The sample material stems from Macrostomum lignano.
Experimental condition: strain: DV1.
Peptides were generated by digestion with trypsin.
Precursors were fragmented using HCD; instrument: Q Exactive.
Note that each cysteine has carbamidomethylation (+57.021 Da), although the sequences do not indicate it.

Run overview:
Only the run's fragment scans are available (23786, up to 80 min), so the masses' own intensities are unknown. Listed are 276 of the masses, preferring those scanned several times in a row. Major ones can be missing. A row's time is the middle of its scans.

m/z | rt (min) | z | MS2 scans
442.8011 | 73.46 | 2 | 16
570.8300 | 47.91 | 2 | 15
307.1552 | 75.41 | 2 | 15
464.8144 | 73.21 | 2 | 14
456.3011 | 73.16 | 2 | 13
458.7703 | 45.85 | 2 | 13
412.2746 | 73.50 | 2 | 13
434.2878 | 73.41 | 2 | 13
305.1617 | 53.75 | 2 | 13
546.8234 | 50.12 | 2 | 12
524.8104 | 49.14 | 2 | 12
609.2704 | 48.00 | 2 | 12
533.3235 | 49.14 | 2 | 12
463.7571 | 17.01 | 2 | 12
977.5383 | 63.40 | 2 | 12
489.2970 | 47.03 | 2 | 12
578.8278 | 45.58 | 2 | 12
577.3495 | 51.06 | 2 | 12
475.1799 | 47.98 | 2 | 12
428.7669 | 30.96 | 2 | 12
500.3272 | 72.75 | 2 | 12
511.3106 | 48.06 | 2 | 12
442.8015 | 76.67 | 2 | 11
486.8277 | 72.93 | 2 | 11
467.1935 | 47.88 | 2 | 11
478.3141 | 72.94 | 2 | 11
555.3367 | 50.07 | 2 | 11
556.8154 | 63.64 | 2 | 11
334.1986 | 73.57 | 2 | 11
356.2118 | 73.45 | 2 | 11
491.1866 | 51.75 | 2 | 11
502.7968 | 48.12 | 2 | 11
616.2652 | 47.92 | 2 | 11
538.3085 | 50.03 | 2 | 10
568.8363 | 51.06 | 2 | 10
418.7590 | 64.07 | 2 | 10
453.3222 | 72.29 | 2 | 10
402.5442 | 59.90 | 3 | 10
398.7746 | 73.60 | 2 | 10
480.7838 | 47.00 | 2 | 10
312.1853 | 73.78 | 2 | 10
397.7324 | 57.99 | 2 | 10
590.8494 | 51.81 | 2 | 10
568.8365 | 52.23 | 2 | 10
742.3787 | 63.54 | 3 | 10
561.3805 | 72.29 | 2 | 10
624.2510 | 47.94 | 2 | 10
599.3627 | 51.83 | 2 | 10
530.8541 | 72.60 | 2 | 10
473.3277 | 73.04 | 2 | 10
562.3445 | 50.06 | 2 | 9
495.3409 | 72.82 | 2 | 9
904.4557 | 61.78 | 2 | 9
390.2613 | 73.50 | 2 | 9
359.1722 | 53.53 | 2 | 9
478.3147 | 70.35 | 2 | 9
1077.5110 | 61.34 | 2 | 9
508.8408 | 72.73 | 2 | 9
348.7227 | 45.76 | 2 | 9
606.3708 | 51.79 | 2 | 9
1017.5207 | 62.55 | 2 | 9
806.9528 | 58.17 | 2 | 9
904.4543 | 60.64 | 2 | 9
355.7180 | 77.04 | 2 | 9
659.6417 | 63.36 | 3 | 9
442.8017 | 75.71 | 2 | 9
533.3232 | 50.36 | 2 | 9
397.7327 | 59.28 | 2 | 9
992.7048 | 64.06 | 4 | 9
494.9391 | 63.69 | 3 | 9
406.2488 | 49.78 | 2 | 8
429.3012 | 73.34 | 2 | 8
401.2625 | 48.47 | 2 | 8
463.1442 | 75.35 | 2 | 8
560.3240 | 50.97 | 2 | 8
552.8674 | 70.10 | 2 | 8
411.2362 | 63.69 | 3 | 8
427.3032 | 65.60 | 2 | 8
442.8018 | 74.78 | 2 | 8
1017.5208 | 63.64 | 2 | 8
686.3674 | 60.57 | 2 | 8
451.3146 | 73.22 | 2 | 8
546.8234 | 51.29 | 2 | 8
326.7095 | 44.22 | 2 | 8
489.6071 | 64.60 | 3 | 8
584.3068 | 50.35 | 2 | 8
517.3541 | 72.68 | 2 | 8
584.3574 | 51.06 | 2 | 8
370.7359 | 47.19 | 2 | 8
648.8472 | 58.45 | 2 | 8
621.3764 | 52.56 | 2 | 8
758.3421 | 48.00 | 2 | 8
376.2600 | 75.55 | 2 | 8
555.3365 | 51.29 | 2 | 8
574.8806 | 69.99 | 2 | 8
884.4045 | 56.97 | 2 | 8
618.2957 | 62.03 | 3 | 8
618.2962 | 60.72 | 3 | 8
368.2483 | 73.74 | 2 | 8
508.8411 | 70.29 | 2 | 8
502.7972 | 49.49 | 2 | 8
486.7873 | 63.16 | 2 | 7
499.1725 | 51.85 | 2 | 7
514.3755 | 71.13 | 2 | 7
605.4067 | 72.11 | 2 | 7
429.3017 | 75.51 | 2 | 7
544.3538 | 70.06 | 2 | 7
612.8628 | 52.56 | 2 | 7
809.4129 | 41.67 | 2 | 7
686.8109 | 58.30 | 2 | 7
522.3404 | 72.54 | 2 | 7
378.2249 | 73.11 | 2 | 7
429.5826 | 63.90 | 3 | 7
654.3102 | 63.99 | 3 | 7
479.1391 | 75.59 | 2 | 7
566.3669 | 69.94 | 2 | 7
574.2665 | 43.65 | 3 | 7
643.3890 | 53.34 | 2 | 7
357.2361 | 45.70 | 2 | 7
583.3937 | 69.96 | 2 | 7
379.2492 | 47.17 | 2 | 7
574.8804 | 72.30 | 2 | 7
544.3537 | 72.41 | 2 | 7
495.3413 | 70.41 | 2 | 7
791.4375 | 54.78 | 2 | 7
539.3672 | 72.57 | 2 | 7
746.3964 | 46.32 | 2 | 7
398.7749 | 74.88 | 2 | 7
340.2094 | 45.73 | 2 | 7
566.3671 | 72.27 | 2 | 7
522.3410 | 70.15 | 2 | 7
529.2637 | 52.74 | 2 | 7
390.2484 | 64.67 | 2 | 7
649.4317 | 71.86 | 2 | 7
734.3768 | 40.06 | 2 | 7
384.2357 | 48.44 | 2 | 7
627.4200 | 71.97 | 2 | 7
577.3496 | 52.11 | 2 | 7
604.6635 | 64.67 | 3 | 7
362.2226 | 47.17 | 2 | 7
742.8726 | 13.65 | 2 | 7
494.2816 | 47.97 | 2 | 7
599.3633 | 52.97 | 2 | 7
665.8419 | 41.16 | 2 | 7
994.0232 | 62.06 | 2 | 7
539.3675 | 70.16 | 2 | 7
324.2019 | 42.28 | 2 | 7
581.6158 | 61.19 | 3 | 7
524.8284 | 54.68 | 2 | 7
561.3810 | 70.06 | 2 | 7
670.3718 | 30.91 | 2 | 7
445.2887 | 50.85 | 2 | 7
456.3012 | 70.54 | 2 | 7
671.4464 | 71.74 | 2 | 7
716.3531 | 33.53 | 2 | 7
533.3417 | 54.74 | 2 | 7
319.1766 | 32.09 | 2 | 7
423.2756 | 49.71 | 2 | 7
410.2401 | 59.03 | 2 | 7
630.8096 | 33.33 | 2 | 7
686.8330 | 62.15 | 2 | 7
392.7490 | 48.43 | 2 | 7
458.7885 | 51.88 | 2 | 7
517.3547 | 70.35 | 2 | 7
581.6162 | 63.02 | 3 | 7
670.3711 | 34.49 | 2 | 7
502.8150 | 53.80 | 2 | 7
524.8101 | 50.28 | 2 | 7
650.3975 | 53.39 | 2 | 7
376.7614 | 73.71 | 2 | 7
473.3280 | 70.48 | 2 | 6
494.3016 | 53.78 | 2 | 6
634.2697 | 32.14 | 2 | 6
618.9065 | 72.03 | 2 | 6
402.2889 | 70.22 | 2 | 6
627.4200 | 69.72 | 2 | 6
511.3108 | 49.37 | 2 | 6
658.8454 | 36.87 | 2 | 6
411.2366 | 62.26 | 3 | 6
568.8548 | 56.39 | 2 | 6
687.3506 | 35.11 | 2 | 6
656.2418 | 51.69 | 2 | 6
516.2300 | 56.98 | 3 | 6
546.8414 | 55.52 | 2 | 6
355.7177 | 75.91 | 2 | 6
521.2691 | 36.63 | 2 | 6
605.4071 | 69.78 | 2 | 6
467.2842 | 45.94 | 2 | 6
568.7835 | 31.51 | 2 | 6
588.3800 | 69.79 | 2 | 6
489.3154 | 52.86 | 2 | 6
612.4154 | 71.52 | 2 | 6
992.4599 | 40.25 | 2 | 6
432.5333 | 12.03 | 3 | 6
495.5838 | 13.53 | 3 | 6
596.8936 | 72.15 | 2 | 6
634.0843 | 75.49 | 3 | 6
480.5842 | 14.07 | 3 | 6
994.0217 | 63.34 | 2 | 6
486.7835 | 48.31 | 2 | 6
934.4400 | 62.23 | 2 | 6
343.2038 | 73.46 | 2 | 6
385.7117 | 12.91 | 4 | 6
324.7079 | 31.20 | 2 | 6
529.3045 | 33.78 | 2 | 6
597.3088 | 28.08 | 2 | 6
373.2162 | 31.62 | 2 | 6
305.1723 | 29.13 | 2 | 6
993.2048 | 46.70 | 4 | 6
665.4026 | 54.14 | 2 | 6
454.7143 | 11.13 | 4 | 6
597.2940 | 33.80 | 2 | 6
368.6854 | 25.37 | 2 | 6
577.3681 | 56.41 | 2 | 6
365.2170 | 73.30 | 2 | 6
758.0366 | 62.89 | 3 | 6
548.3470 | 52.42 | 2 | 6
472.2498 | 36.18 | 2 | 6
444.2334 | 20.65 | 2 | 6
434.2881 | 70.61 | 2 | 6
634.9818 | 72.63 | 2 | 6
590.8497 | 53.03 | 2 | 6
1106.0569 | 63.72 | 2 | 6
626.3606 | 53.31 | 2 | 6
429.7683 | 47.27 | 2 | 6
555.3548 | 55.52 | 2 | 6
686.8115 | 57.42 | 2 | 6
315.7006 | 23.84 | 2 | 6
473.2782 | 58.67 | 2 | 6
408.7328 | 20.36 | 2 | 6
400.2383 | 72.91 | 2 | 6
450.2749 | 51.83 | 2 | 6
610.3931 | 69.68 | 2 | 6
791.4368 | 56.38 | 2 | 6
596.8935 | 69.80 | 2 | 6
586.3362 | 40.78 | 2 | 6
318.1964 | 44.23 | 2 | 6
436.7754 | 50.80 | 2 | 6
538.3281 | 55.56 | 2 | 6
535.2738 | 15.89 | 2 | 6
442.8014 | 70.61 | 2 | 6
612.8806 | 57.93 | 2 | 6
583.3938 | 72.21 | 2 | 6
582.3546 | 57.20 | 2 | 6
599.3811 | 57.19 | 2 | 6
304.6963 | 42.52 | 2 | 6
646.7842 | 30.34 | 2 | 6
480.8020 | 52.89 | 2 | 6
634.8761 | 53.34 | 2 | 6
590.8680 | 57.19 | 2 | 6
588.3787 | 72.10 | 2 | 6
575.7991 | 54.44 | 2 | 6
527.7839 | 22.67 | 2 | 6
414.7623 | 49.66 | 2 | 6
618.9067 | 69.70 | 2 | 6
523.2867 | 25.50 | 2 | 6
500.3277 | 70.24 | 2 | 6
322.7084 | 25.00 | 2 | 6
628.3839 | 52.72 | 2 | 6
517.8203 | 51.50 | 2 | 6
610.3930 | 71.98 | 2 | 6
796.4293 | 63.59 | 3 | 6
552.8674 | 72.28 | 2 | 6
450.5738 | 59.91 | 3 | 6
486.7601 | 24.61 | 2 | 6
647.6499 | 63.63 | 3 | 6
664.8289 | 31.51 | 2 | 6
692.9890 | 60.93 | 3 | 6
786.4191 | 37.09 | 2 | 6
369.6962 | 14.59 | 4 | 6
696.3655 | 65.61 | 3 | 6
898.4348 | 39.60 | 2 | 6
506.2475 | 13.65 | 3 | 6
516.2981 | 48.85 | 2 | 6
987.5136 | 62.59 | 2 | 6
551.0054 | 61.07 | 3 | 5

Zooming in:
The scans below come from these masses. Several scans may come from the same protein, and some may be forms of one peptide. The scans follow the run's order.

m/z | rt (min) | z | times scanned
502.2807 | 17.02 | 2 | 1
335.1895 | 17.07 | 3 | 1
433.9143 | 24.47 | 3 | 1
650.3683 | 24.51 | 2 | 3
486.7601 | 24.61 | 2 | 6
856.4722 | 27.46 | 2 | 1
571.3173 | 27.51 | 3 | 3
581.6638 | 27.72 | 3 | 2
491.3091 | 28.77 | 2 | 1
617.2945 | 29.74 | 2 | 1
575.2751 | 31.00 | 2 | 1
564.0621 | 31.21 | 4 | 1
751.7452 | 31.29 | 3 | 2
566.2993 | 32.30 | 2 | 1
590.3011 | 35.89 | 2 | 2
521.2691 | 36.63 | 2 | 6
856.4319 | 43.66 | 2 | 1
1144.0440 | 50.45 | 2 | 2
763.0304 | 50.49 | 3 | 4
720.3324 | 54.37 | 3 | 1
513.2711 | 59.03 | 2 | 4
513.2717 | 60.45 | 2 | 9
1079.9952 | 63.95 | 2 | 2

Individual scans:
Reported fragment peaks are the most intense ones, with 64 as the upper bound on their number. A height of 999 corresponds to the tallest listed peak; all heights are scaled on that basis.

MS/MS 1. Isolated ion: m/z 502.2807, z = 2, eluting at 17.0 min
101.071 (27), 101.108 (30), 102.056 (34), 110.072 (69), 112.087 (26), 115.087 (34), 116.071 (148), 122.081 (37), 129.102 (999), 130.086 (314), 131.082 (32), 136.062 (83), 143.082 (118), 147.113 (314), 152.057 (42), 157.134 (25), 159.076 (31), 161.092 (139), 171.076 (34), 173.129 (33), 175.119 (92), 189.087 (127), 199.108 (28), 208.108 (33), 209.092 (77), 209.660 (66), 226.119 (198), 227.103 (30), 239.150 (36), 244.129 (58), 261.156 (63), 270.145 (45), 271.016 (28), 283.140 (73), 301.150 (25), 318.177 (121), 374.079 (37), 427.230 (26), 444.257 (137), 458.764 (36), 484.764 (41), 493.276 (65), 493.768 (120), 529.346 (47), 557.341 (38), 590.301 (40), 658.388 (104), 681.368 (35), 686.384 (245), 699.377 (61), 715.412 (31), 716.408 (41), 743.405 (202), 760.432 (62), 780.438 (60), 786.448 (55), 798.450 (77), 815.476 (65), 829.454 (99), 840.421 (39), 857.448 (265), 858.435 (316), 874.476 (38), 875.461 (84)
Sequence: STVRLEGNK
ID confidence: 0.99
Close rivals: none
What each peak is:
129.10 → y1-H2O
130.09 → y1-NH3
147.11 → y1
857.45 → b8
686.38 → b6
743.41 → b7
161.09 → a2
444.26 → b4
189.09 → b2
318.18 → y3
493.77 → p-NH3 2+
658.39 → a6
829.45 → a8
798.45 → y7-NH3
493.28 → p-H2O 2+
815.48 → y7
261.16 → y2
699.38 → y6-NH3
244.13 → y2-NH3
529.35 → a5
270.15 → b3-H2O
716.41 → y6
840.42 → b8-NH3
557.34 → b5
458.76 → y8 2+
171.08 → b2-H2O
102.06 → E immonium
715.41 → a7
101.11 → K immonium
112.09 → R-NH3 immonium
427.23 → b4-NH3
301.15 → y3-NH3

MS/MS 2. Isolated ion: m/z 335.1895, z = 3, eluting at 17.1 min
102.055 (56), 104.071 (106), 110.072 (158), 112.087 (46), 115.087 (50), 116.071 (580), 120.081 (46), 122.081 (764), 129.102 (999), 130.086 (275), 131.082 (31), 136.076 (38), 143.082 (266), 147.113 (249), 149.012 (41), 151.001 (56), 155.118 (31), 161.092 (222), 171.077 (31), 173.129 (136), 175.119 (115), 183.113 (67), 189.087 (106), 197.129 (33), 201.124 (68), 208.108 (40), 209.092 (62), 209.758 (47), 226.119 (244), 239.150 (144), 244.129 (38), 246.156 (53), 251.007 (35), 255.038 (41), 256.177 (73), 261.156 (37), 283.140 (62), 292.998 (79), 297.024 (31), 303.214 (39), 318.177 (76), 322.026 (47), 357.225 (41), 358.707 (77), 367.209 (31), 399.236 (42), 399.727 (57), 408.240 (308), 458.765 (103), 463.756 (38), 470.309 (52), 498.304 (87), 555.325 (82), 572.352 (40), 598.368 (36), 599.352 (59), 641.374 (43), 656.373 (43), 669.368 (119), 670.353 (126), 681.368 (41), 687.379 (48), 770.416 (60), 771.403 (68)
Same neutral mass as scan 1, in a different charge state and at about the same time. Shared peaks include scan 1's b2, y1, y2, y3 and y8 2+.
Sequence: STVRLEGNK
ID confidence: 0.99
Close rivals: none
What each peak is:
129.10 → y1-H2O
408.24 → y7 2+
130.09 → y1-NH3
147.11 → y1
161.09 → a2
189.09 → b2
458.77 → y8 2+
498.30 → int(VRLE)
358.71 → y6 2+
318.18 → y3
399.73 → y7-NH3 2+
102.06 → E immonium
470.31 → int(TVRL)
112.09 → R-NH3 immonium
399.24 → y7-H2O 2+
357.23 → int(TVR)
244.13 → y2-NH3
261.16 → y2
131.08 → y2 2+
171.08 → b2-H2O

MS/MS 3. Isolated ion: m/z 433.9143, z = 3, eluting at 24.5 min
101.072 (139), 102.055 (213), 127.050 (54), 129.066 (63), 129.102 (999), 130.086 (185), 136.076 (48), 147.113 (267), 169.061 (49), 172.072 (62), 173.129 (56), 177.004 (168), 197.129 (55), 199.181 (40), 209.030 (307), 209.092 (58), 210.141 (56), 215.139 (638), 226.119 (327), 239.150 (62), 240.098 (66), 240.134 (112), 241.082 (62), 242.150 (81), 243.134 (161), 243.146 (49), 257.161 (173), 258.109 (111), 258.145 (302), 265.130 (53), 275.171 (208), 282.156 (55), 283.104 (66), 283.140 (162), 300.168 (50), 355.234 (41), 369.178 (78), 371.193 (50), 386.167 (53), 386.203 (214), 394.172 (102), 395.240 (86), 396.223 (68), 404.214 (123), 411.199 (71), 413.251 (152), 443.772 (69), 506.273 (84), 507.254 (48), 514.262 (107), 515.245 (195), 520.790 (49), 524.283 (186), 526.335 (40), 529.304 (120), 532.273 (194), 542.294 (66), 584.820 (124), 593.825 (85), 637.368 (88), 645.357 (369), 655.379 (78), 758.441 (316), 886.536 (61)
Sequence: LEGNKLIQEQK
ID confidence: 0.99
Close rivals: none
What each peak is:
129.10 → y1-H2O
215.14 → a2
645.36 → y5
758.44 → y6
258.15 → y2-NH3
147.11 → y1
386.20 → y3-H2O
102.06 → E immonium
275.17 → y2
515.25 → y4-NH3
532.27 → y4
524.28 → b5-H2O
130.09 → y1-NH3
257.16 → y2-H2O
243.13 → b2
413.25 → int(GNKL)
101.07 → Q immonium
584.82 → y10-H2O 2+
404.21 → y3
529.30 → y9 2+
258.11 → int(QE)
514.26 → y4-H2O
637.37 → b6-H2O
593.83 → y10 2+
242.15 → int(IQ)
655.38 → b6
443.77 → y7 2+
396.22 → y10 3+
240.10 → int(QE-H2O)
542.29 → b5
172.07 → int(GN)
886.54 → y7
386.17 → int(QEQ)
371.19 → int(IQE)
300.17 → int(GNK)
243.15 → int(NK)
520.79 → y9-NH3 2+
355.23 → int(LIQ)

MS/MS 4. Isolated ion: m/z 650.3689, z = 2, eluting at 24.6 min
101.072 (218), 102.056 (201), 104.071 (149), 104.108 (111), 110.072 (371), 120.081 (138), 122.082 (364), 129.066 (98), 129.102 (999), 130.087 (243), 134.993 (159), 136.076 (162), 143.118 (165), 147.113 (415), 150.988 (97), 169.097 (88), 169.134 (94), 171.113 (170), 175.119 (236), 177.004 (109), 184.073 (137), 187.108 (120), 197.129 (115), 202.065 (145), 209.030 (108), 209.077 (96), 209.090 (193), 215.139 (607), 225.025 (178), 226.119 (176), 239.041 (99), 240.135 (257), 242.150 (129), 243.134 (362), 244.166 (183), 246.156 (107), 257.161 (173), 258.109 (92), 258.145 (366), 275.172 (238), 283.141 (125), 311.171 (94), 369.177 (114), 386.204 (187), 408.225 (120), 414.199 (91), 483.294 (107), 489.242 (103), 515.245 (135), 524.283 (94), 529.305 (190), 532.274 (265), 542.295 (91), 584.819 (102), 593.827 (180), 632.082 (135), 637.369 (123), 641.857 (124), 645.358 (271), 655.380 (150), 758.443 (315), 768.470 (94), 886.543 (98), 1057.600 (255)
Same neutral mass as scan 3, at another charge and at about the same time. Shared peaks include scan 3's y1, y2, y4, y5, y6, y7, y9 2+ and y10 2+.
Sequence: LEGNKLIQEQK
ID confidence: 0.99
Close rivals: none
What each peak is:
129.10 → y1-H2O
215.14 → a2
147.11 → y1
258.15 → y2-NH3
243.13 → b2
758.44 → y6
645.36 → y5
532.27 → y4
1057.60 → y9
130.09 → y1-NH3
275.17 → y2
101.07 → Q immonium
102.06 → E immonium
529.31 → y9 2+
386.20 → y3-H2O
593.83 → y10 2+
257.16 → y2-H2O
655.38 → b6
515.25 → y4-NH3
242.15 → int(IQ)
641.86 → p-NH3 2+
637.37 → b6-H2O
584.82 → y10-H2O 2+
886.54 → y7
524.28 → b5-H2O
768.47 → b7
258.11 → int(QE)
542.30 → b5
414.20 → b4

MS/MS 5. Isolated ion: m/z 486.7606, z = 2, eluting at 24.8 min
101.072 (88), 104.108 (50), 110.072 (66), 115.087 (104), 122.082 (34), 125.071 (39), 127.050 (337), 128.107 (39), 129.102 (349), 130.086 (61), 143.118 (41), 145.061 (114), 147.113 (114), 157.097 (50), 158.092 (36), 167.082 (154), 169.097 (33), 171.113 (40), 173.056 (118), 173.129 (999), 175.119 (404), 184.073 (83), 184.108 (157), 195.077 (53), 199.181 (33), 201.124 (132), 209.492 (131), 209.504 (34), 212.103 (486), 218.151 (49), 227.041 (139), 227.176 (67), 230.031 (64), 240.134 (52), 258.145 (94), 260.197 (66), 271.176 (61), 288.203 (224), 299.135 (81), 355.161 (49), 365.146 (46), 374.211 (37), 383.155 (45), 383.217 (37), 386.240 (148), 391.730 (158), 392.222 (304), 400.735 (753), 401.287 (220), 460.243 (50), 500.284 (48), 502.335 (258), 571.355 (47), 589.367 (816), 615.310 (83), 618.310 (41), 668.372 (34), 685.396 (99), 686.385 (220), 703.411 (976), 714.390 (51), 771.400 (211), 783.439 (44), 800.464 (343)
Sequence: GDPNSTIIR
ID confidence: 0.99
Close rivals: none
What each peak is:
703.41 → y6
589.37 → y5
400.74 → y7 2+
212.10 → int(PN)
175.12 → y1
800.46 → y7
392.22 → y7-NH3 2+
502.34 → y4
288.20 → y2
401.29 → y3
686.39 → y6-NH3
391.73 → y7-H2O 2+
184.11 → int(PN-CO)
173.06 → b2
145.06 → a2
685.40 → y6-H2O
299.14 → int(PNS)
227.18 → int(II)
271.18 → y2-NH3
571.36 → y5-H2O
783.44 → y7-NH3
158.09 → y1-NH3
199.18 → int(II-CO)

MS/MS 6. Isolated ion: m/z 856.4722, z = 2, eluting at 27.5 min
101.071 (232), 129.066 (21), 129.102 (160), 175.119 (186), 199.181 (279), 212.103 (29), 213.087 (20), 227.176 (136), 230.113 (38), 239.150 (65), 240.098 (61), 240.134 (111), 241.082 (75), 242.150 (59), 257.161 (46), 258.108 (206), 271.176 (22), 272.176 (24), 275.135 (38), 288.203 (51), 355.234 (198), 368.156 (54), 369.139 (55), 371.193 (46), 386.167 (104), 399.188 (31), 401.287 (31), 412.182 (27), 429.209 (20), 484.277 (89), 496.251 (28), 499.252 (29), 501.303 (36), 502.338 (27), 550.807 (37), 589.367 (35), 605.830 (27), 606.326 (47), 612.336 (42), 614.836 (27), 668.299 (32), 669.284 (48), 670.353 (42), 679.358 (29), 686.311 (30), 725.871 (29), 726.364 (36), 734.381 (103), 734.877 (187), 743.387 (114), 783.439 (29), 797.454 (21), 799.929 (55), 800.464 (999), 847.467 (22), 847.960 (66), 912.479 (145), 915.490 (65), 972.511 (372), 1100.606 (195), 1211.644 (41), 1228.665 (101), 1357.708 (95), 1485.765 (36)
Compared with scan 5, the neutral mass is about 739.42 Da heavier. Recurring here: scan 5's y1, y2, y3, y4, y5 and y7. Moved by the same mass: scan 5's b2 to 912.48 (b8 here).
Sequence: LIQEQKGDPNSTIIR
ID confidence: 0.99
Close rivals: none
What each peak is:
800.46 → y7
972.51 → y9
199.18 → a2
101.07 → Q immonium
258.11 → int(QE)
355.23 → b3
1100.61 → y10
734.88 → y13-NH3 2+
175.12 → y1
912.48 → b8
227.18 → b2
743.39 → y13 2+
386.17 → int(QEQ)
734.38 → y13-H2O 2+
1228.67 → y11
1357.71 → y12
484.28 → b4
847.96 → p-NH3 2+
915.49 → y8
240.10 → int(QE-H2O)
242.15 → int(IQ)
799.93 → y14 2+
368.16 → int(QEQ-H2O)
288.20 → y2
606.33 → y11-NH3 2+
257.16 → int(QK)
371.19 → int(IQE)
612.34 → b5
670.35 → y12-H2O 2+
1211.64 → y11-NH3
230.11 → int(QE-CO)
550.81 → y10 2+
1485.77 → y13
589.37 → y5
401.29 → y3
499.25 → int(IQEQ)
212.10 → int(PN)
783.44 → y7-NH3
679.36 → y12 2+
605.83 → y11-H2O 2+
502.34 → y4
614.84 → y11 2+
271.18 → y2-NH3
847.47 → p-H2O 2+
797.45 → b7
429.21 → int(QKGD)
213.09 → int(DP)

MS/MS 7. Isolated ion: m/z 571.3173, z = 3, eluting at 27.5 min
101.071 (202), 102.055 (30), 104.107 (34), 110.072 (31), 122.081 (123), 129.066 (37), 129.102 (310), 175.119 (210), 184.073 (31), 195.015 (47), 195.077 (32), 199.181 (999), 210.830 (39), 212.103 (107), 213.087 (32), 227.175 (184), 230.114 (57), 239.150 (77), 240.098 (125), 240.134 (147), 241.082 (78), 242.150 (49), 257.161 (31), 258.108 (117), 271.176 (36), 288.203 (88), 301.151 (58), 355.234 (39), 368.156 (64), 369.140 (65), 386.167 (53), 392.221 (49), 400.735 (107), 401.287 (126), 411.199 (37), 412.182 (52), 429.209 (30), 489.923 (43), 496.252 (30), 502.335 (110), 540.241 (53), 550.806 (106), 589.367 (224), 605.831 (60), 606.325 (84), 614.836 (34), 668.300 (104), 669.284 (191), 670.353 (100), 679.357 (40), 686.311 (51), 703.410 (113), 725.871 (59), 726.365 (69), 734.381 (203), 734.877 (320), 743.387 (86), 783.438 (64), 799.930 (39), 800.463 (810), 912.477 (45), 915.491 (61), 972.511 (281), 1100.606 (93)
Same neutral mass as scan 6, at another charge and at about the same time. Shared peaks include that scan's y8, y9, y10, y10 2+, y11 2+, y12 2+, y13 2+ and y14 2+.
Sequence: LIQEQKGDPNSTIIR
ID confidence: 0.99
Close rivals: none
What each peak is:
199.18 → a2
800.46 → y7
734.88 → y13-NH3 2+
972.51 → y9
589.37 → y5
175.12 → y1
734.38 → y13-H2O 2+
101.07 → Q immonium
227.18 → b2
401.29 → y3
240.10 → int(QE-H2O)
258.11 → int(QE)
703.41 → y6
502.34 → y4
400.74 → y7 2+
212.10 → int(PN)
550.81 → y10 2+
670.35 → y12-H2O 2+
1100.61 → y10
288.20 → y2
743.39 → y13 2+
606.33 → y11-NH3 2+
783.44 → y7-NH3
368.16 → int(QEQ-H2O)
915.49 → y8
605.83 → y11-H2O 2+
301.15 → int(KGD)
230.11 → int(QE-CO)
386.17 → int(QEQ)
242.15 → int(IQ)
392.22 → y7-NH3 2+
912.48 → b8
679.36 → y12 2+
799.93 → y14 2+
355.23 → b3
271.18 → y2-NH3
614.84 → y11 2+
213.09 → int(DP)
257.16 → int(QK)
102.06 → E immonium
429.21 → int(QKGD)

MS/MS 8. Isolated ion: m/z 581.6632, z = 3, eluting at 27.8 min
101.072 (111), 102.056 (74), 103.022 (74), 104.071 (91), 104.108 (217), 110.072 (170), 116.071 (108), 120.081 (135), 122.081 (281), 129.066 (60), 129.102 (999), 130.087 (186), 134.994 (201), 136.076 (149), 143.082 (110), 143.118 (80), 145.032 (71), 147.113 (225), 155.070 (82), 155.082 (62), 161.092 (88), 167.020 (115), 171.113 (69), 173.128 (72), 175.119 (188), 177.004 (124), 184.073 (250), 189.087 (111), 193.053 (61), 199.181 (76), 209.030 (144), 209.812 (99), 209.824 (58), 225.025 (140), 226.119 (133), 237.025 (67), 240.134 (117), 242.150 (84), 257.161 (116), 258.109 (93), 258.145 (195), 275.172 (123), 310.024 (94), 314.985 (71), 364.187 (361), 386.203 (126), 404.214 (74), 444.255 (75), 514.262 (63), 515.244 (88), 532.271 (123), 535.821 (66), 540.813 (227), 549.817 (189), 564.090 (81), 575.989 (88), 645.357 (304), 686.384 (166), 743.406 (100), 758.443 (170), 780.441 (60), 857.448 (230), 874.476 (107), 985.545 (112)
Against scan 4, this peptide measures about 443.24 Da heavier. Recurring here: that scan's y1, y2, y4, y5 and y6. Shifted by that mass: scan 4's b2 to 686.38 (b6 here), b4 to 857.45 (b8 here), b5 to 985.55 (b9 here).
Sequence: STVRLEGNKLIQEQK
ID confidence: 0.99
Close rivals: none
What each peak is:
129.10 → y1-H2O
645.36 → y5
857.45 → b8
540.81 → b10-H2O 2+
147.11 → y1
258.15 → y2-NH3
549.82 → b10 2+
130.09 → y1-NH3
758.44 → y6
686.38 → b6
386.20 → y3-H2O
532.27 → y4
275.17 → y2
257.16 → y2-H2O
985.55 → b9
101.07 → Q immonium
189.09 → b2
743.41 → b7
161.09 → a2
575.99 → p-NH3 3+
515.24 → y4-NH3
444.26 → b4
404.21 → y3
102.06 → E immonium
514.26 → y4-H2O

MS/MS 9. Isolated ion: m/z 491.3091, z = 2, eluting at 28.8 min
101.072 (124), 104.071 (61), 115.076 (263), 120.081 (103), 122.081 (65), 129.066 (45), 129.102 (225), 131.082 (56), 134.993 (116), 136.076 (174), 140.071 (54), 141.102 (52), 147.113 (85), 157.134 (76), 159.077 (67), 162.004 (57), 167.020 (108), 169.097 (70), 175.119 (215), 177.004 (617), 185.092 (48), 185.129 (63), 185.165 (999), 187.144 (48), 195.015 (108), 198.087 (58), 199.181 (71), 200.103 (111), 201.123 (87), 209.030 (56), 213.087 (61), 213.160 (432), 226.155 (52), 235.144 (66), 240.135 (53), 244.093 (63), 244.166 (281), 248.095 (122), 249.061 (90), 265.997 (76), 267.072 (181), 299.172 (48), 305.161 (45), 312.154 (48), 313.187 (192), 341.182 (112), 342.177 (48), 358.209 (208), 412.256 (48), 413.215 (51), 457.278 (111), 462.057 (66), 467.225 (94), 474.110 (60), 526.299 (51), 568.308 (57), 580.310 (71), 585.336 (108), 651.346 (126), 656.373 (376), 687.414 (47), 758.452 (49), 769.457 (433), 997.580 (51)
Sequence: VIIAQVNPK
ID confidence: 0.99
Close rivals: none
What each peak is:
185.17 → a2
769.46 → y7
213.16 → b2
656.37 → y6
244.17 → y2
129.10 → y1-H2O
358.21 → y3
313.19 → int(IAQ)
101.07 → Q immonium
341.18 → y3-NH3
457.28 → y4
585.34 → y5
147.11 → y1
568.31 → y5-NH3
226.16 → y2-H2O
413.22 → int(AQVN)
342.18 → int(QVN)
299.17 → int(AQV)
412.26 → int(IAQV)

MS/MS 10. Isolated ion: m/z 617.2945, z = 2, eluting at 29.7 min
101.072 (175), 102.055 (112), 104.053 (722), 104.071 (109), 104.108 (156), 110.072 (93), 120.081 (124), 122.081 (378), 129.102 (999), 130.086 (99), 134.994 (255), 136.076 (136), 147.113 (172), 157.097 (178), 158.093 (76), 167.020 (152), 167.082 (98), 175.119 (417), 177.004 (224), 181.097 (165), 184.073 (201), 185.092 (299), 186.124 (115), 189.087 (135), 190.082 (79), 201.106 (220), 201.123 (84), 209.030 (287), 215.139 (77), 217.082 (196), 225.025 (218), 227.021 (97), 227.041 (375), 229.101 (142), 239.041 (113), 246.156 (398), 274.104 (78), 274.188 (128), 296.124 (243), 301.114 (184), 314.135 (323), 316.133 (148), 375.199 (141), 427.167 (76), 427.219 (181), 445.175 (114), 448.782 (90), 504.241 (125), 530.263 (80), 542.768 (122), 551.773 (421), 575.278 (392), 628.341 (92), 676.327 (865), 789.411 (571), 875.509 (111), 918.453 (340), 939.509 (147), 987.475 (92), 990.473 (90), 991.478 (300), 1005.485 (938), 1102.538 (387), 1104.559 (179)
Sequence: MPSELTAEEAR
ID confidence: 0.99
Close rivals: none
What each peak is:
1005.49 → y9
676.33 → y6
104.05 → M immonium
789.41 → y7
551.77 → y10 2+
175.12 → y1
246.16 → y2
575.28 → y5
1102.54 → y10
918.45 → y8
314.14 → int(PSE)
185.09 → int(PS)
296.12 → int(PSE-H2O)
201.11 → a2
217.08 → int(SE)
427.22 → int(PSEL)
157.10 → int(PS-CO)
316.13 → b3
229.10 → b2
375.20 → y3
189.09 → int(SE-CO)
504.24 → y4
542.77 → y10-H2O 2+
445.18 → b4
102.06 → E immonium
167.08 → int(PS-H2O)
987.48 → y9-H2O
215.14 → int(LT)
158.09 → y1-NH3
427.17 → b4-H2O

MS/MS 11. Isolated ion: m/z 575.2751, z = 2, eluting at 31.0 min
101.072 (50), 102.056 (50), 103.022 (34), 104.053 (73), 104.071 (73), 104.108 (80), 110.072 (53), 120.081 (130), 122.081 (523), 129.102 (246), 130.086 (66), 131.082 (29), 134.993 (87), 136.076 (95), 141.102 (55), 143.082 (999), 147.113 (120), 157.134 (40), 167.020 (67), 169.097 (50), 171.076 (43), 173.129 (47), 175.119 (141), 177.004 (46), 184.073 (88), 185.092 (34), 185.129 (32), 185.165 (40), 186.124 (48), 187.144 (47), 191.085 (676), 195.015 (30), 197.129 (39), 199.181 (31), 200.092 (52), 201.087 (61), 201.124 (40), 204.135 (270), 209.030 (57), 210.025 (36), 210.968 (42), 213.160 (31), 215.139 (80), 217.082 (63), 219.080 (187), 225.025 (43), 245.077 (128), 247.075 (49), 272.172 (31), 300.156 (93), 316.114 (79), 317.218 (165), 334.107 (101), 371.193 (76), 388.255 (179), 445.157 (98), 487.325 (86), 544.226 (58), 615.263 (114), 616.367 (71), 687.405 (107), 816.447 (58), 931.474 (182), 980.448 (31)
Sequence: SMDEAEVAIGK
ID confidence: 0.99
Close rivals: none
What each peak is:
191.09 → a2
204.14 → y2
129.10 → y1-H2O
219.08 → b2
931.47 → y9
388.26 → y4
317.22 → y3
147.11 → y1
687.41 → y7
334.11 → b3
445.16 → int(DEAE)
300.16 → int(AEV)
487.33 → y5
316.11 → int(DEA)
371.19 → int(AEVA)
104.05 → M immonium
616.37 → y6
130.09 → y1-NH3
816.45 → y8
102.06 → E immonium
186.12 → y2-H2O

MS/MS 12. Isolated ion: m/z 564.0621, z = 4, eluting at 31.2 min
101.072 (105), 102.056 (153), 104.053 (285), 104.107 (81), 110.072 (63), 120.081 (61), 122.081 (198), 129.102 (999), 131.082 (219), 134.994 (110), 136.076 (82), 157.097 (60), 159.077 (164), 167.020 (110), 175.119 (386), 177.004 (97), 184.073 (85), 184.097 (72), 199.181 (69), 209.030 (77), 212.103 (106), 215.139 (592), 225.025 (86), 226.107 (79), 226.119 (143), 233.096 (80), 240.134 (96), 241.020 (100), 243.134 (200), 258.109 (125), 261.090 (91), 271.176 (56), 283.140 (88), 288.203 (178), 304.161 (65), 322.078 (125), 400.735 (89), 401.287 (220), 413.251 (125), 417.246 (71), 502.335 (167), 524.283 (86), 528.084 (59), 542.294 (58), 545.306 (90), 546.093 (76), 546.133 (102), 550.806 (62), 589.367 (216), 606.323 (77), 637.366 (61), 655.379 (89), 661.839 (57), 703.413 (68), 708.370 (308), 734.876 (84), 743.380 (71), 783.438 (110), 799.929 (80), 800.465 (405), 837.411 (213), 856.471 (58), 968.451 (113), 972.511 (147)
Compared with scan 7, the neutral mass is about 541.29 Da heavier. Recurring here: scan 7's y5, y6, y7, y7 2+, y9, y10 2+, y13 2+ and y14 2+.
Sequence: LEGNKLIQEQKGDPNSTIIR
ID confidence: 0.99
Close rivals: none
What each peak is:
215.14 → a2
800.47 → y7
175.12 → y1
401.29 → y3
589.37 → y5
243.13 → b2
288.20 → y2
502.34 → y4
102.06 → E immonium
972.51 → y9
413.25 → int(GNKL)
783.44 → y7-NH3
101.07 → Q immonium
400.74 → y7 2+
655.38 → b6
524.28 → b5-H2O
734.88 → y13-NH3 2+
799.93 → y14 2+
606.32 → y11-NH3 2+
743.38 → y13 2+
703.41 → y6
550.81 → y10 2+
637.37 → b6-H2O
542.29 → b5
856.47 → y15 2+
271.18 → y2-NH3
Another precursor seems to contribute: SAMEYQLER, charge 2, m/z 563.76; its peaks: b2 159.08, y2 304.16, y3 417.25, y4 545.31, y5 708.37, y6 837.41, y7 968.45

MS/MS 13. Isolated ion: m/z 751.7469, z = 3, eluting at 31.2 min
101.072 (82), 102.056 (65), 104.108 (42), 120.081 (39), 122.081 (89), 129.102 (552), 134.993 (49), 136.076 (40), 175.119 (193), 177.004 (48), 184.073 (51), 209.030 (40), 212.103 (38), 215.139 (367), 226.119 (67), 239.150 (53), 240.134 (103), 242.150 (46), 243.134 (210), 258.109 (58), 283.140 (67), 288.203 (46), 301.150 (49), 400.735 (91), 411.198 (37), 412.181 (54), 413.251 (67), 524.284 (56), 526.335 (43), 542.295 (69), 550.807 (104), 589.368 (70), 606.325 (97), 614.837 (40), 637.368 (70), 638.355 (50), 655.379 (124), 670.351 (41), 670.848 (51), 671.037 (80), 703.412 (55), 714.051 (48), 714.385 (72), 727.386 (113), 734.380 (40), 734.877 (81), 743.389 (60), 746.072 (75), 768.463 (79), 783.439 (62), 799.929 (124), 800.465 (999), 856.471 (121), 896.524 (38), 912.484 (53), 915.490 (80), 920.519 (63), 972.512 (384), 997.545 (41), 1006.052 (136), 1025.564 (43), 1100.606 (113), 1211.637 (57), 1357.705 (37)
Same neutral mass as scan 12, in a different charge state and at about the same time. The peaks in common include that scan's y6, y7, y7 2+, y9, y10 2+, y13 2+, y14 2+ and y15 2+.
Sequence: LEGNKLIQEQKGDPNSTIIR
ID confidence: 0.99
Close rivals: none
What each peak is:
800.47 → y7
972.51 → y9
215.14 → a2
243.13 → b2
175.12 → y1
1006.05 → y18 2+
655.38 → b6
799.93 → y14 2+
856.47 → y15 2+
1100.61 → y10
727.39 → b13 2+
550.81 → y10 2+
606.33 → y11-NH3 2+
400.74 → y7 2+
101.07 → Q immonium
734.88 → y13-NH3 2+
915.49 → y8
671.04 → y18 3+
768.46 → b7
746.07 → p-NH3 3+
714.39 → y19 3+ isotope
637.37 → b6-H2O
589.37 → y5
542.30 → b5
413.25 → int(GNKL)
102.06 → E immonium
920.52 → y16 2+
783.44 → y7-NH3
743.39 → y13 2+
258.11 → int(QE)
1211.64 → y11-NH3
524.28 → b5-H2O
703.41 → y6
670.85 → y12-NH3 2+
638.36 → b6-NH3
301.15 → int(KGD)
714.05 → y19 3+
288.20 → y2
242.15 → int(IQ)
1025.56 → b9
670.35 → y12-H2O 2+
997.55 → y18-NH3 2+
734.38 → y13-H2O 2+
614.84 → y11 2+
212.10 → int(PN)
896.52 → b8
1357.71 → y12

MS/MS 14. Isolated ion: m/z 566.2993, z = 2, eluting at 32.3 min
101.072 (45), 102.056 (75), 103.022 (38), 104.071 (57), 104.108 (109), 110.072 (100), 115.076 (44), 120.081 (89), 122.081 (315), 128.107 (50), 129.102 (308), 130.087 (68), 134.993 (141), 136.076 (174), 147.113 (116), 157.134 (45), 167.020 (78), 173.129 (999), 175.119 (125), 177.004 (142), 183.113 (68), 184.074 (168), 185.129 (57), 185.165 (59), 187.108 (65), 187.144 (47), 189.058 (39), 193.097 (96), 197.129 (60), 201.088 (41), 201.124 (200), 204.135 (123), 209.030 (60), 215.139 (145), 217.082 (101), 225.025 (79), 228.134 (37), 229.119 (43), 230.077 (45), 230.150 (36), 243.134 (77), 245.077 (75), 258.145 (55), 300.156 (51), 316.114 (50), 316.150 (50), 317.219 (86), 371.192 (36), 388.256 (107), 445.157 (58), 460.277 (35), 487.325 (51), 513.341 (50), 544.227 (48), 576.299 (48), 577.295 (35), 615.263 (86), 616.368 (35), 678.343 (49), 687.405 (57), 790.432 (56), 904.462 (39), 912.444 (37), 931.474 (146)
Sequence: SIDEAEVAIGK
ID confidence: 0.99
Close rivals: none
What each peak is:
173.13 → a2
129.10 → y1-H2O
201.12 → b2
931.47 → y9
204.14 → y2
147.11 → y1
388.26 → y4
317.22 → y3
102.06 → E immonium
130.09 → y1-NH3
183.11 → b2-H2O
187.11 → y2-NH3
445.16 → int(DEAE)
687.41 → y7
300.16 → int(AEV)
487.33 → y5
316.15 → b3
316.11 → int(DEA)
371.19 → int(AEVA)
616.37 → y6

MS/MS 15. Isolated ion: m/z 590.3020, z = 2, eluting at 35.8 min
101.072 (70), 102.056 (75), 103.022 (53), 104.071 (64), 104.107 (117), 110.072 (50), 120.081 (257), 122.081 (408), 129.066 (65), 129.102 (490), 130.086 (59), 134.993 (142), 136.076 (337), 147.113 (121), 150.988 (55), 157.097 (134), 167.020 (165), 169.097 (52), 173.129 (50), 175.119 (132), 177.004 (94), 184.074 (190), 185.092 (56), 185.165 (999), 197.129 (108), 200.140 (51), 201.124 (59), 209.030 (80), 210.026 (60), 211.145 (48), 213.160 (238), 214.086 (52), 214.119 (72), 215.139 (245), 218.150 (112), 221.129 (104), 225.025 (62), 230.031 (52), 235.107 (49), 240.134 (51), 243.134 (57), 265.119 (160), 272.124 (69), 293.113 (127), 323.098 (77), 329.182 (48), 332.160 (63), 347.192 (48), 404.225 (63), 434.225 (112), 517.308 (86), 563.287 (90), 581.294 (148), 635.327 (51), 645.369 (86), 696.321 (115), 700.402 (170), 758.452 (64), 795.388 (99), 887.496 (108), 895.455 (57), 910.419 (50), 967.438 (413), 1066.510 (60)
Sequence: LVGDVDFSEAK
ID confidence: 0.99
Close rivals: none
What each peak is:
185.17 → a2
129.10 → y1-H2O
967.44 → y9
120.08 → F immonium
213.16 → b2
581.29 → y5
147.11 → y1
696.32 → y6
218.15 → y2
434.23 → y4
795.39 → y7
563.29 → y5-H2O
102.06 → E immonium
272.12 → int(VGD)
1066.51 → y10
130.09 → y1-NH3
201.12 → y2-NH3
200.14 → y2-H2O
910.42 → y8
329.18 → y3-H2O
347.19 → y3

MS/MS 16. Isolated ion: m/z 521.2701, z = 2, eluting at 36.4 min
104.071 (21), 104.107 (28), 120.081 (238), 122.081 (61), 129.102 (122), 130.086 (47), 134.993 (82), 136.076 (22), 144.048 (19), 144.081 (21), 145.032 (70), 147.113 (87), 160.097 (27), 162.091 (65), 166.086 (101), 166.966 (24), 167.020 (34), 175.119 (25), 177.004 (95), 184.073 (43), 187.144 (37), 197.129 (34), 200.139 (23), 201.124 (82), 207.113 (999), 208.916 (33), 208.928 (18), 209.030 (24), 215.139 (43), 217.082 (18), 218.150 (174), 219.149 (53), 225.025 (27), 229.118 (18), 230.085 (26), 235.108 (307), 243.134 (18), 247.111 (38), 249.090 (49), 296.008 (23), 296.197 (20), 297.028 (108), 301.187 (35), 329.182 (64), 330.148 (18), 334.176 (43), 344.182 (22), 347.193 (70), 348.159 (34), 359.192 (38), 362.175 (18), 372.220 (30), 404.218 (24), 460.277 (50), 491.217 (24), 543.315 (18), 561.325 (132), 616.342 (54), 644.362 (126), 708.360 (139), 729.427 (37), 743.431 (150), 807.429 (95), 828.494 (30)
Sequence: SFVM(ox)TLEAK
ID confidence: 0.99
Close rivals: none
What each peak is:
207.11 → a2
235.11 → b2
120.08 → F immonium
218.15 → y2
743.43 → y7-CH4SO
708.36 → y6
561.33 → y5
644.36 → y6-CH4SO
129.10 → y1-H2O
807.43 → y7
147.11 → y1
201.12 → y2-NH3
347.19 → y3
329.18 → y3-H2O
460.28 → y4
249.09 → int(M(ox)T)
130.09 → y1-NH3
215.14 → int(TL)
334.18 → b3
247.11 → int(VM(ox))
187.14 → int(TL-CO)
197.13 → int(TL-H2O)
348.16 → int(VM(ox)T)
372.22 → y7-CH4SO 2+
491.22 → int(M(ox)TLE)
404.22 → y7 2+
200.14 → y2-H2O
344.18 → int(TLE)
243.13 → int(LE)
330.15 → int(VM(ox)T-H2O)
543.32 → y5-H2O
362.18 → int(M(ox)TL)

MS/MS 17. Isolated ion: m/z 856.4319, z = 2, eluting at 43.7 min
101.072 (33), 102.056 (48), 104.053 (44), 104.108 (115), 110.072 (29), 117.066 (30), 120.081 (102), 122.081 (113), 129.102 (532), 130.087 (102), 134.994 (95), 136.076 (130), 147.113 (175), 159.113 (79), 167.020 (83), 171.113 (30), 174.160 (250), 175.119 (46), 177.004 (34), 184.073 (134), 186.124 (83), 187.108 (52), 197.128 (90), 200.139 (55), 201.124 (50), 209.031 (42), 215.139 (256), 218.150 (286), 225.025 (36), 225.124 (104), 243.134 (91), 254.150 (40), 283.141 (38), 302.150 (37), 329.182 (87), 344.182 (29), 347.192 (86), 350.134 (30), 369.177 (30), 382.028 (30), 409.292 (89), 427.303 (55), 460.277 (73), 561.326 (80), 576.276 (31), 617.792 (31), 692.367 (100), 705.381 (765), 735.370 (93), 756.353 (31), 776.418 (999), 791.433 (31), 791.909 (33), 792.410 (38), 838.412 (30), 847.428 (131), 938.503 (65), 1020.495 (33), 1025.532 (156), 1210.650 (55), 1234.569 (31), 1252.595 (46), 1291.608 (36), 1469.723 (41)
Against scan 16, this peptide measures about 670.32 Da heavier. Recurring here: scan 16's y1, y2, y3, y4 and y5.
Sequence: ELGSDGKSFVMTLEAK
ID confidence: 0.99
Close rivals: none
What each peak is:
129.10 → y1-H2O
218.15 → y2
215.14 → a2
147.11 → y1
1025.53 → y9
847.43 → p-H2O 2+
225.12 → b2-H2O
130.09 → y1-NH3
120.08 → F immonium
692.37 → y6
735.37 → y14 2+
243.13 → b2
329.18 → y3-H2O
347.19 → y3
561.33 → y5
460.28 → y4
938.50 → y8
1210.65 → y11
200.14 → y2-H2O
201.12 → y2-NH3
102.06 → a1
1252.60 → b12
104.05 → M immonium
1469.72 → y14
792.41 → y15 2+ isotope
791.91 → y15 2+
1020.50 → b10
576.28 → b11 2+
1234.57 → b12-H2O
756.35 → b8-H2O
617.79 → b12-H2O 2+
791.43 → y7
369.18 → b4-H2O
344.18 → int(TLE)

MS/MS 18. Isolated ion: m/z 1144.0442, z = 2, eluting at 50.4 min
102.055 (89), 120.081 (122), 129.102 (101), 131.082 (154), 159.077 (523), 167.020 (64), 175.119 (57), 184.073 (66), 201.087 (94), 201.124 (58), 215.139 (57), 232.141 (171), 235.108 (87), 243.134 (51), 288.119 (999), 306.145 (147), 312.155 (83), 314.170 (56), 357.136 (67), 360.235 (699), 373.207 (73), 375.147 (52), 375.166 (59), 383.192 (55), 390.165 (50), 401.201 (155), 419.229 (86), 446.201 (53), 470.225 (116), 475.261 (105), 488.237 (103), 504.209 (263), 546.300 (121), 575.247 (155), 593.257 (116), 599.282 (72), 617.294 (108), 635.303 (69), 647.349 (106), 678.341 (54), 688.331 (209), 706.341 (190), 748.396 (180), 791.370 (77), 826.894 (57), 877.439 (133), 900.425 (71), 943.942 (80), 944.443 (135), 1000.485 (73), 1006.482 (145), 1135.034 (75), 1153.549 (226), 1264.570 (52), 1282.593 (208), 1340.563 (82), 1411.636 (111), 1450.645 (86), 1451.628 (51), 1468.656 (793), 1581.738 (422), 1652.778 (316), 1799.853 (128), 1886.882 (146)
Sequence: SAEISFALGEEFEETTADGRK
ID confidence: 0.99
Close rivals: none
What each peak is:
288.12 → b3
1468.66 → y13
360.24 → y3
159.08 → b2
1581.74 → y14
1652.78 → y15
1153.55 → y10
688.33 → b7-H2O
1282.59 → y11
706.34 → b7
748.40 → y7
401.20 → b4
131.08 → a2
306.15 → int(SFA)
1886.88 → y17
1006.48 → y9
944.44 → y17 2+ isotope
877.44 → y8
1799.85 → y16
120.08 → F immonium
546.30 → y5
470.23 → b5-H2O
1411.64 → y12
617.29 → b6-H2O
647.35 → y6
475.26 → y4
488.24 → b5
129.10 → y1-H2O
201.09 → int(AE)
102.06 → E immonium
235.11 → int(SF)
1450.65 → y13-H2O
419.23 → int(ISFA)
943.94 → y17 2+
791.37 → y14 2+
1135.03 → p-H2O 2+
373.21 → a4
1000.49 → y18 2+
900.43 → y16 2+
635.30 → b6
201.12 → int(IS)
826.89 → y15 2+
215.14 → int(EI-CO)
314.17 → int(AEI)
383.19 → b4-H2O
678.34 → a7
1264.57 → y11-H2O
1451.63 → y13-NH3
243.13 → int(EI)

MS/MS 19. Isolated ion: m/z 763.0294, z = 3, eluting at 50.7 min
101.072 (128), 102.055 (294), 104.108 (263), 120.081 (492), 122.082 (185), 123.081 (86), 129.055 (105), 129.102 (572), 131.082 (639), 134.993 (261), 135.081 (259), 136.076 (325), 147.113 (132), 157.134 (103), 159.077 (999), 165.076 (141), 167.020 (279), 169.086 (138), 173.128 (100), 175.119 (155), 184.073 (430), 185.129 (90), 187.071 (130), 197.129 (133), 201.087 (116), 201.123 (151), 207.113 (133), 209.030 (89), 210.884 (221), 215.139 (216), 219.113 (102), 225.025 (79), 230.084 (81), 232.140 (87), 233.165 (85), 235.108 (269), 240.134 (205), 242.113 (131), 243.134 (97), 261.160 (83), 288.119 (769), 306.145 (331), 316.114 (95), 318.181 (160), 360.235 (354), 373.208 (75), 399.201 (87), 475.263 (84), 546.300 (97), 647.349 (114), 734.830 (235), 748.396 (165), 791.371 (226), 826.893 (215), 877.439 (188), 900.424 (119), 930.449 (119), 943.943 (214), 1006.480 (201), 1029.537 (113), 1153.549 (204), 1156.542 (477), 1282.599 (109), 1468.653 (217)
The same neutral mass as scan 18, in a different charge state and at about the same time. The peaks in common include that scan's y9, y10, y11, y13, y14 2+, y15 2+, y16 2+ and y17 2+.
Sequence: SAEISFALGEEFEETTADGRK
ID confidence: 0.99
Close rivals: none
What each peak is:
159.08 → b2
288.12 → b3
131.08 → a2
129.10 → y1-H2O
120.08 → F immonium
360.24 → y3
306.15 → int(SFA)
102.06 → E immonium
235.11 → int(SF)
734.83 → y13 2+
791.37 → y14 2+
1468.65 → y13
215.14 → int(EI-CO)
826.89 → y15 2+
943.94 → y17 2+
1153.55 → y10
1006.48 → y9
877.44 → y8
748.40 → y7
201.12 → int(IS)
207.11 → int(SF-CO)
147.11 → y1
187.07 → int(GE)
900.42 → y16 2+
201.09 → int(AE)
647.35 → y6
1282.60 → y11
157.13 → int(AL-CO)
219.11 → int(FA)
173.13 → int(IS-CO)
546.30 → y5
243.13 → int(EI)
316.11 → int(GEE)
185.13 → int(AL)
475.26 → y4

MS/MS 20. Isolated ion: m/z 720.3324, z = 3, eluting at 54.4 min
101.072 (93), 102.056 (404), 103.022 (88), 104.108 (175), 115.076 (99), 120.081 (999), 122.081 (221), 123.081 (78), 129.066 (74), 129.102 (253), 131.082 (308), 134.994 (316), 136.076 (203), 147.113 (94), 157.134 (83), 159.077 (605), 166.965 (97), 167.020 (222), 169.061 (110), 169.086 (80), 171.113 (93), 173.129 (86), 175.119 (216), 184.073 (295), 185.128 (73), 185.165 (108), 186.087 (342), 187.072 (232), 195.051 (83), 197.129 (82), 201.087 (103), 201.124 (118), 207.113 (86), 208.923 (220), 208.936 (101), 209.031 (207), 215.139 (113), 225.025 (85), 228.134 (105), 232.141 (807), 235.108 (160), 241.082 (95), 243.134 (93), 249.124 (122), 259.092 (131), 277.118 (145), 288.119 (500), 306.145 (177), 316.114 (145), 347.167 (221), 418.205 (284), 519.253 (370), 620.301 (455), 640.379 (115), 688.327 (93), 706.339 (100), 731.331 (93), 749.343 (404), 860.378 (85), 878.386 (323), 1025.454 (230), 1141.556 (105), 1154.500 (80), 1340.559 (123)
Relative to scan 19, this peptide measures about 128.09 Da lighter. Recurring here: that scan's b2 and b3. Moved by the same mass: that scan's y3 to 232.14 (y2 here), y4 to 347.17 (y3 here), y5 to 418.21 (y4 here), y6 to 519.25 (y5 here), y7 to 620.30 (y6 here).
Sequence: SAEISFALGEEFEETTADGR
ID confidence: 0.99
Close rivals: none
What each peak is:
120.08 → F immonium
232.14 → y2
159.08 → b2
288.12 → b3
620.30 → y6
102.06 → E immonium
749.34 → y7
519.25 → y5
878.39 → y8
131.08 → a2
418.21 → y4
187.07 → int(GE)
1025.45 → y9
347.17 → y3
175.12 → y1
306.15 → int(SFA)
235.11 → int(SF)
316.11 → int(GEE)
277.12 → int(EF)
259.09 → int(EE)
1340.56 → y12
249.12 → int(EF-CO)
201.12 → int(IS)
215.14 → int(EI-CO)
169.06 → int(GE-H2O)
201.09 → int(AE)
706.34 → b7
241.08 → int(EE-H2O)
171.11 → int(LG)
731.33 → y7-H2O
688.33 → b7-H2O
243.13 → int(EI)
173.13 → int(IS-CO)
207.11 → int(SF-CO)
860.38 → y8-H2O
157.13 → int(AL-CO)
1154.50 → y10
185.13 → int(AL)

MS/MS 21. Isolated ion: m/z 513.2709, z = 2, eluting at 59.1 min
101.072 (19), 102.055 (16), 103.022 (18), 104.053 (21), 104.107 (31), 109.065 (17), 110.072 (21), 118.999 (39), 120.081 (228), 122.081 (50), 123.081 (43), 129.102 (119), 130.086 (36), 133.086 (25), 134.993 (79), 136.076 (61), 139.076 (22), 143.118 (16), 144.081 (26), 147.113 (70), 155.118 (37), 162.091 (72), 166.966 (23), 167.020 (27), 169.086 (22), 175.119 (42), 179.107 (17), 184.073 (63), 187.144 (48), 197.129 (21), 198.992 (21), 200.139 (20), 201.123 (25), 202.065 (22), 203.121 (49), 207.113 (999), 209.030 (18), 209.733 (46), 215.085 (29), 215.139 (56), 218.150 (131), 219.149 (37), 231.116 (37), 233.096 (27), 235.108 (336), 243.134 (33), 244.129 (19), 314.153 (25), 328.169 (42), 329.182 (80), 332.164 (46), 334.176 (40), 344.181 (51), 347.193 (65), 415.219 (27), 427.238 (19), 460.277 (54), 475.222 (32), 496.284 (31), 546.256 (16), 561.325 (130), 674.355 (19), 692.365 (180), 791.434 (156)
Relative to scan 16, this peptide measures about 16.00 Da lighter. Recurring here: that scan's b2, b3, y1, y2, y3, y4 and y5. Shifted by that mass: that scan's y6 to 692.37, y7 to 791.43.
Sequence: SFVMTLEAK
ID confidence: 0.99
Close rivals: none
What each peak is:
207.11 → a2
235.11 → b2
120.08 → F immonium
692.37 → y6
791.43 → y7
218.15 → y2
561.33 → y5
129.10 → y1-H2O
329.18 → y3-H2O
147.11 → y1
347.19 → y3
215.14 → int(TL)
460.28 → y4
344.18 → int(TLE)
203.12 → int(VM-CO)
187.14 → int(TL-CO)
332.16 → int(VMT)
334.18 → b3
231.12 → int(VM)
130.09 → y1-NH3
243.13 → int(LE)
475.22 → int(MTLE)
215.09 → int(MT-H2O)
233.10 → int(MT)
415.22 → int(TLEA)
201.12 → y2-NH3
314.15 → int(VMT-H2O)
104.05 → M immonium
197.13 → int(TL-H2O)
200.14 → y2-H2O
674.36 → y6-H2O
102.06 → E immonium

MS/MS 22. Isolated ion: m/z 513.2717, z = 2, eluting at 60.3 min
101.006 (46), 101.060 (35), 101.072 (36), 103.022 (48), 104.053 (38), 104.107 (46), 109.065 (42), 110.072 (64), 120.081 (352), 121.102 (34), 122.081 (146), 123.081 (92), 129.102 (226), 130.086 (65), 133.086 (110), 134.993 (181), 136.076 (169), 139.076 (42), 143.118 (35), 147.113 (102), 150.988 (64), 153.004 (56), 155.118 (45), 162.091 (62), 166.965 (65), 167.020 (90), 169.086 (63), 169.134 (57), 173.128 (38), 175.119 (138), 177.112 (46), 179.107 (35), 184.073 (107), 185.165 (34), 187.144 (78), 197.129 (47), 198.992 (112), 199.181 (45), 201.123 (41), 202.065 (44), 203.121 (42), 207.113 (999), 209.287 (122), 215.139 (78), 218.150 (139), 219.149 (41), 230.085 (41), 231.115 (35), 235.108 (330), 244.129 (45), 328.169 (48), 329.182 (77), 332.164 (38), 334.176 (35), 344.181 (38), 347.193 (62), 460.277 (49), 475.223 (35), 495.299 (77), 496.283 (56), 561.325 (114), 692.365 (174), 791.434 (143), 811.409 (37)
The same precursor as scan 21. Shared peaks include that scan's b3, y1, y2, y3, y4, y5, y6 and y7.
Sequence: SFVMTLEAK
ID confidence: 0.99
Close rivals: none
What each peak is:
207.11 → a2
120.08 → F immonium
235.11 → b2
129.10 → y1-H2O
692.37 → y6
791.43 → y7
218.15 → y2
561.33 → y5
147.11 → y1
215.14 → int(TL)
187.14 → int(TL-CO)
329.18 → y3-H2O
130.09 → y1-NH3
347.19 → y3
460.28 → y4
197.13 → int(TL-H2O)
203.12 → int(VM-CO)
201.12 → y2-NH3
344.18 → int(TLE)
332.16 → int(VMT)
104.05 → M immonium
334.18 → b3
231.12 → int(VM)
475.22 → int(MTLE)

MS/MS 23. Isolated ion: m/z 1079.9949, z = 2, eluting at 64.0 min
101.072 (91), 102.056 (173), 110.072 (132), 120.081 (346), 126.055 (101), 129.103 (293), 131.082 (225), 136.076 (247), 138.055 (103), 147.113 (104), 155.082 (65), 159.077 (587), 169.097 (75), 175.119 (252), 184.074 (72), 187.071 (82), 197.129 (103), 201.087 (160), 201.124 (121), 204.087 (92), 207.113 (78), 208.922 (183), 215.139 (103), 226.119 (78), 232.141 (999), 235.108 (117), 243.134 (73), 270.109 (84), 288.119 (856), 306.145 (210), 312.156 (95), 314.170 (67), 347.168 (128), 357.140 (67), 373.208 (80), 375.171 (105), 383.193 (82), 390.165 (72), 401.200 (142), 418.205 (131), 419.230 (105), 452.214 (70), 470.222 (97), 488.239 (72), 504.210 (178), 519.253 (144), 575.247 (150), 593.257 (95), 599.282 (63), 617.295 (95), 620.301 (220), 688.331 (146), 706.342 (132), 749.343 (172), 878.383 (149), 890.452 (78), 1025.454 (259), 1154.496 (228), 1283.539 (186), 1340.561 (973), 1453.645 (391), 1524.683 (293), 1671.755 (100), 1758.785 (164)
Same neutral mass as scan 20, at another charge, but 10 min later. The peaks in common include scan 20's y4, y5, y6, y7, y8, y9, y10 and y12.
Sequence: SAEISFALGEEFEETTADGR
ID confidence: 0.99
Close rivals: none
What each peak is:
232.14 → y2
1340.56 → y12
288.12 → b3
159.08 → b2
1453.65 → y13
120.08 → F immonium
1524.68 → y14
1025.45 → y9
175.12 → y1
1154.50 → y10
131.08 → a2
620.30 → y6
306.15 → int(SFA)
1283.54 → y11
102.06 → E immonium
749.34 → y7
1758.79 → y16
201.09 → int(AE)
878.38 → y8
688.33 → b7-H2O
519.25 → y5
401.20 → b4
706.34 → b7
418.21 → y4
347.17 → y3
201.12 → int(IS)
235.11 → int(SF)
419.23 → int(ISFA)
215.14 → int(EI-CO)
1671.76 → y15
470.22 → b5-H2O
617.30 → b6-H2O
270.11 → b3-H2O
187.07 → int(GE)
383.19 → b4-H2O
373.21 → a4
207.11 → int(SF-CO)
243.13 → int(EI)
488.24 → b5
314.17 → int(AEI)

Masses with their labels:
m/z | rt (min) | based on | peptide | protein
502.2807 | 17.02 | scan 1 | STVRLEGNK | FABP domain-containing protein (A0A1I8IW94)
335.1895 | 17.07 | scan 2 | STVRLEGNK | FABP domain-containing protein (A0A1I8IW94)
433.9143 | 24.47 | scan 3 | LEGNKLIQEQK | FABP domain-containing protein (A0A1I8IW94)
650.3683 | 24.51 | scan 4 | LEGNKLIQEQK | FABP domain-containing protein (A0A1I8IW94)
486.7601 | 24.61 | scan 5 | GDPNSTIIR | FABP domain-containing protein (A0A1I8IW94)
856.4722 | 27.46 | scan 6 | LIQEQKGDPNSTIIR | FABP domain-containing protein (A0A1I8IW94)
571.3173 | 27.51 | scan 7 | LIQEQKGDPNSTIIR | FABP domain-containing protein (A0A1I8IW94)
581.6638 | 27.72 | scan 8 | STVRLEGNKLIQEQK | FABP domain-containing protein (A0A1I8IW94)
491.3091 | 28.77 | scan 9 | VIIAQVNPK | Uncharacterized protein (A0A267GGB3)
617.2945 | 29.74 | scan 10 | MPSELTAEEAR | C-1-tetrahydrofolate synthase, cytoplasmic (A0A267H0D7)
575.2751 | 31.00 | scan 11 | SMDEAEVAIGK | Uncharacterized protein (A0A267GGB3)
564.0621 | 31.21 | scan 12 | LEGNKLIQEQKGDPNSTIIR | FABP domain-containing protein (A0A1I8IW94)
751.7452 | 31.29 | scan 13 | LEGNKLIQEQKGDPNSTIIR | FABP domain-containing protein (A0A1I8IW94)
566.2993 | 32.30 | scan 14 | SIDEAEVAIGK | a variant or close relative of Uncharacterized protein (A0A267GGB3)
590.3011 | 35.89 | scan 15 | LVGDVDFSEAK | C-1-tetrahydrofolate synthase, cytoplasmic (A0A267H0D7)
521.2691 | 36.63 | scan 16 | SFVM(ox)TLEAK | FABP domain-containing protein (A0A1I8IW94)
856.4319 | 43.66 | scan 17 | ELGSDGKSFVMTLEAK | FABP domain-containing protein (A0A1I8IW94)
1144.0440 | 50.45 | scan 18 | SAEISFALGEEFEETTADGRK | FABP domain-containing protein (A0A1I8IW94)
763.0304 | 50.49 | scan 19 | SAEISFALGEEFEETTADGRK | FABP domain-containing protein (A0A1I8IW94)
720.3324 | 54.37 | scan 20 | SAEISFALGEEFEETTADGR | FABP domain-containing protein (A0A1I8IW94)
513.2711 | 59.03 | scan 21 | SFVMTLEAK | FABP domain-containing protein (A0A1I8IW94)
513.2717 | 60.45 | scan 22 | SFVMTLEAK | FABP domain-containing protein (A0A1I8IW94)
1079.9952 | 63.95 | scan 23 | SAEISFALGEEFEETTADGR | FABP domain-containing protein (A0A1I8IW94)

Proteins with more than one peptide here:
- Scans 1, 2, 3, 4, 5, 6, 7, 8, 12, 13, 16, 17, 18, 19, 20, 21, 22 and 23: 10 peptides of FABP domain-containing protein (A0A1I8IW94). These scans cover residues 250-270 and 273-312 of its 790 residues.
- Scans 9, 11 and 14: 3 peptides of Uncharacterized protein (BOX15_Mlig011356g1, A0A267GGB3) or of its close relatives.
- Scans 10 and 15: 2 peptides of C-1-tetrahydrofolate synthase, cytoplasmic (BOX15_Mlig000257g1, A0A267H0D7). These scans cover residues 321-331 and 572-582 of its 1001 residues.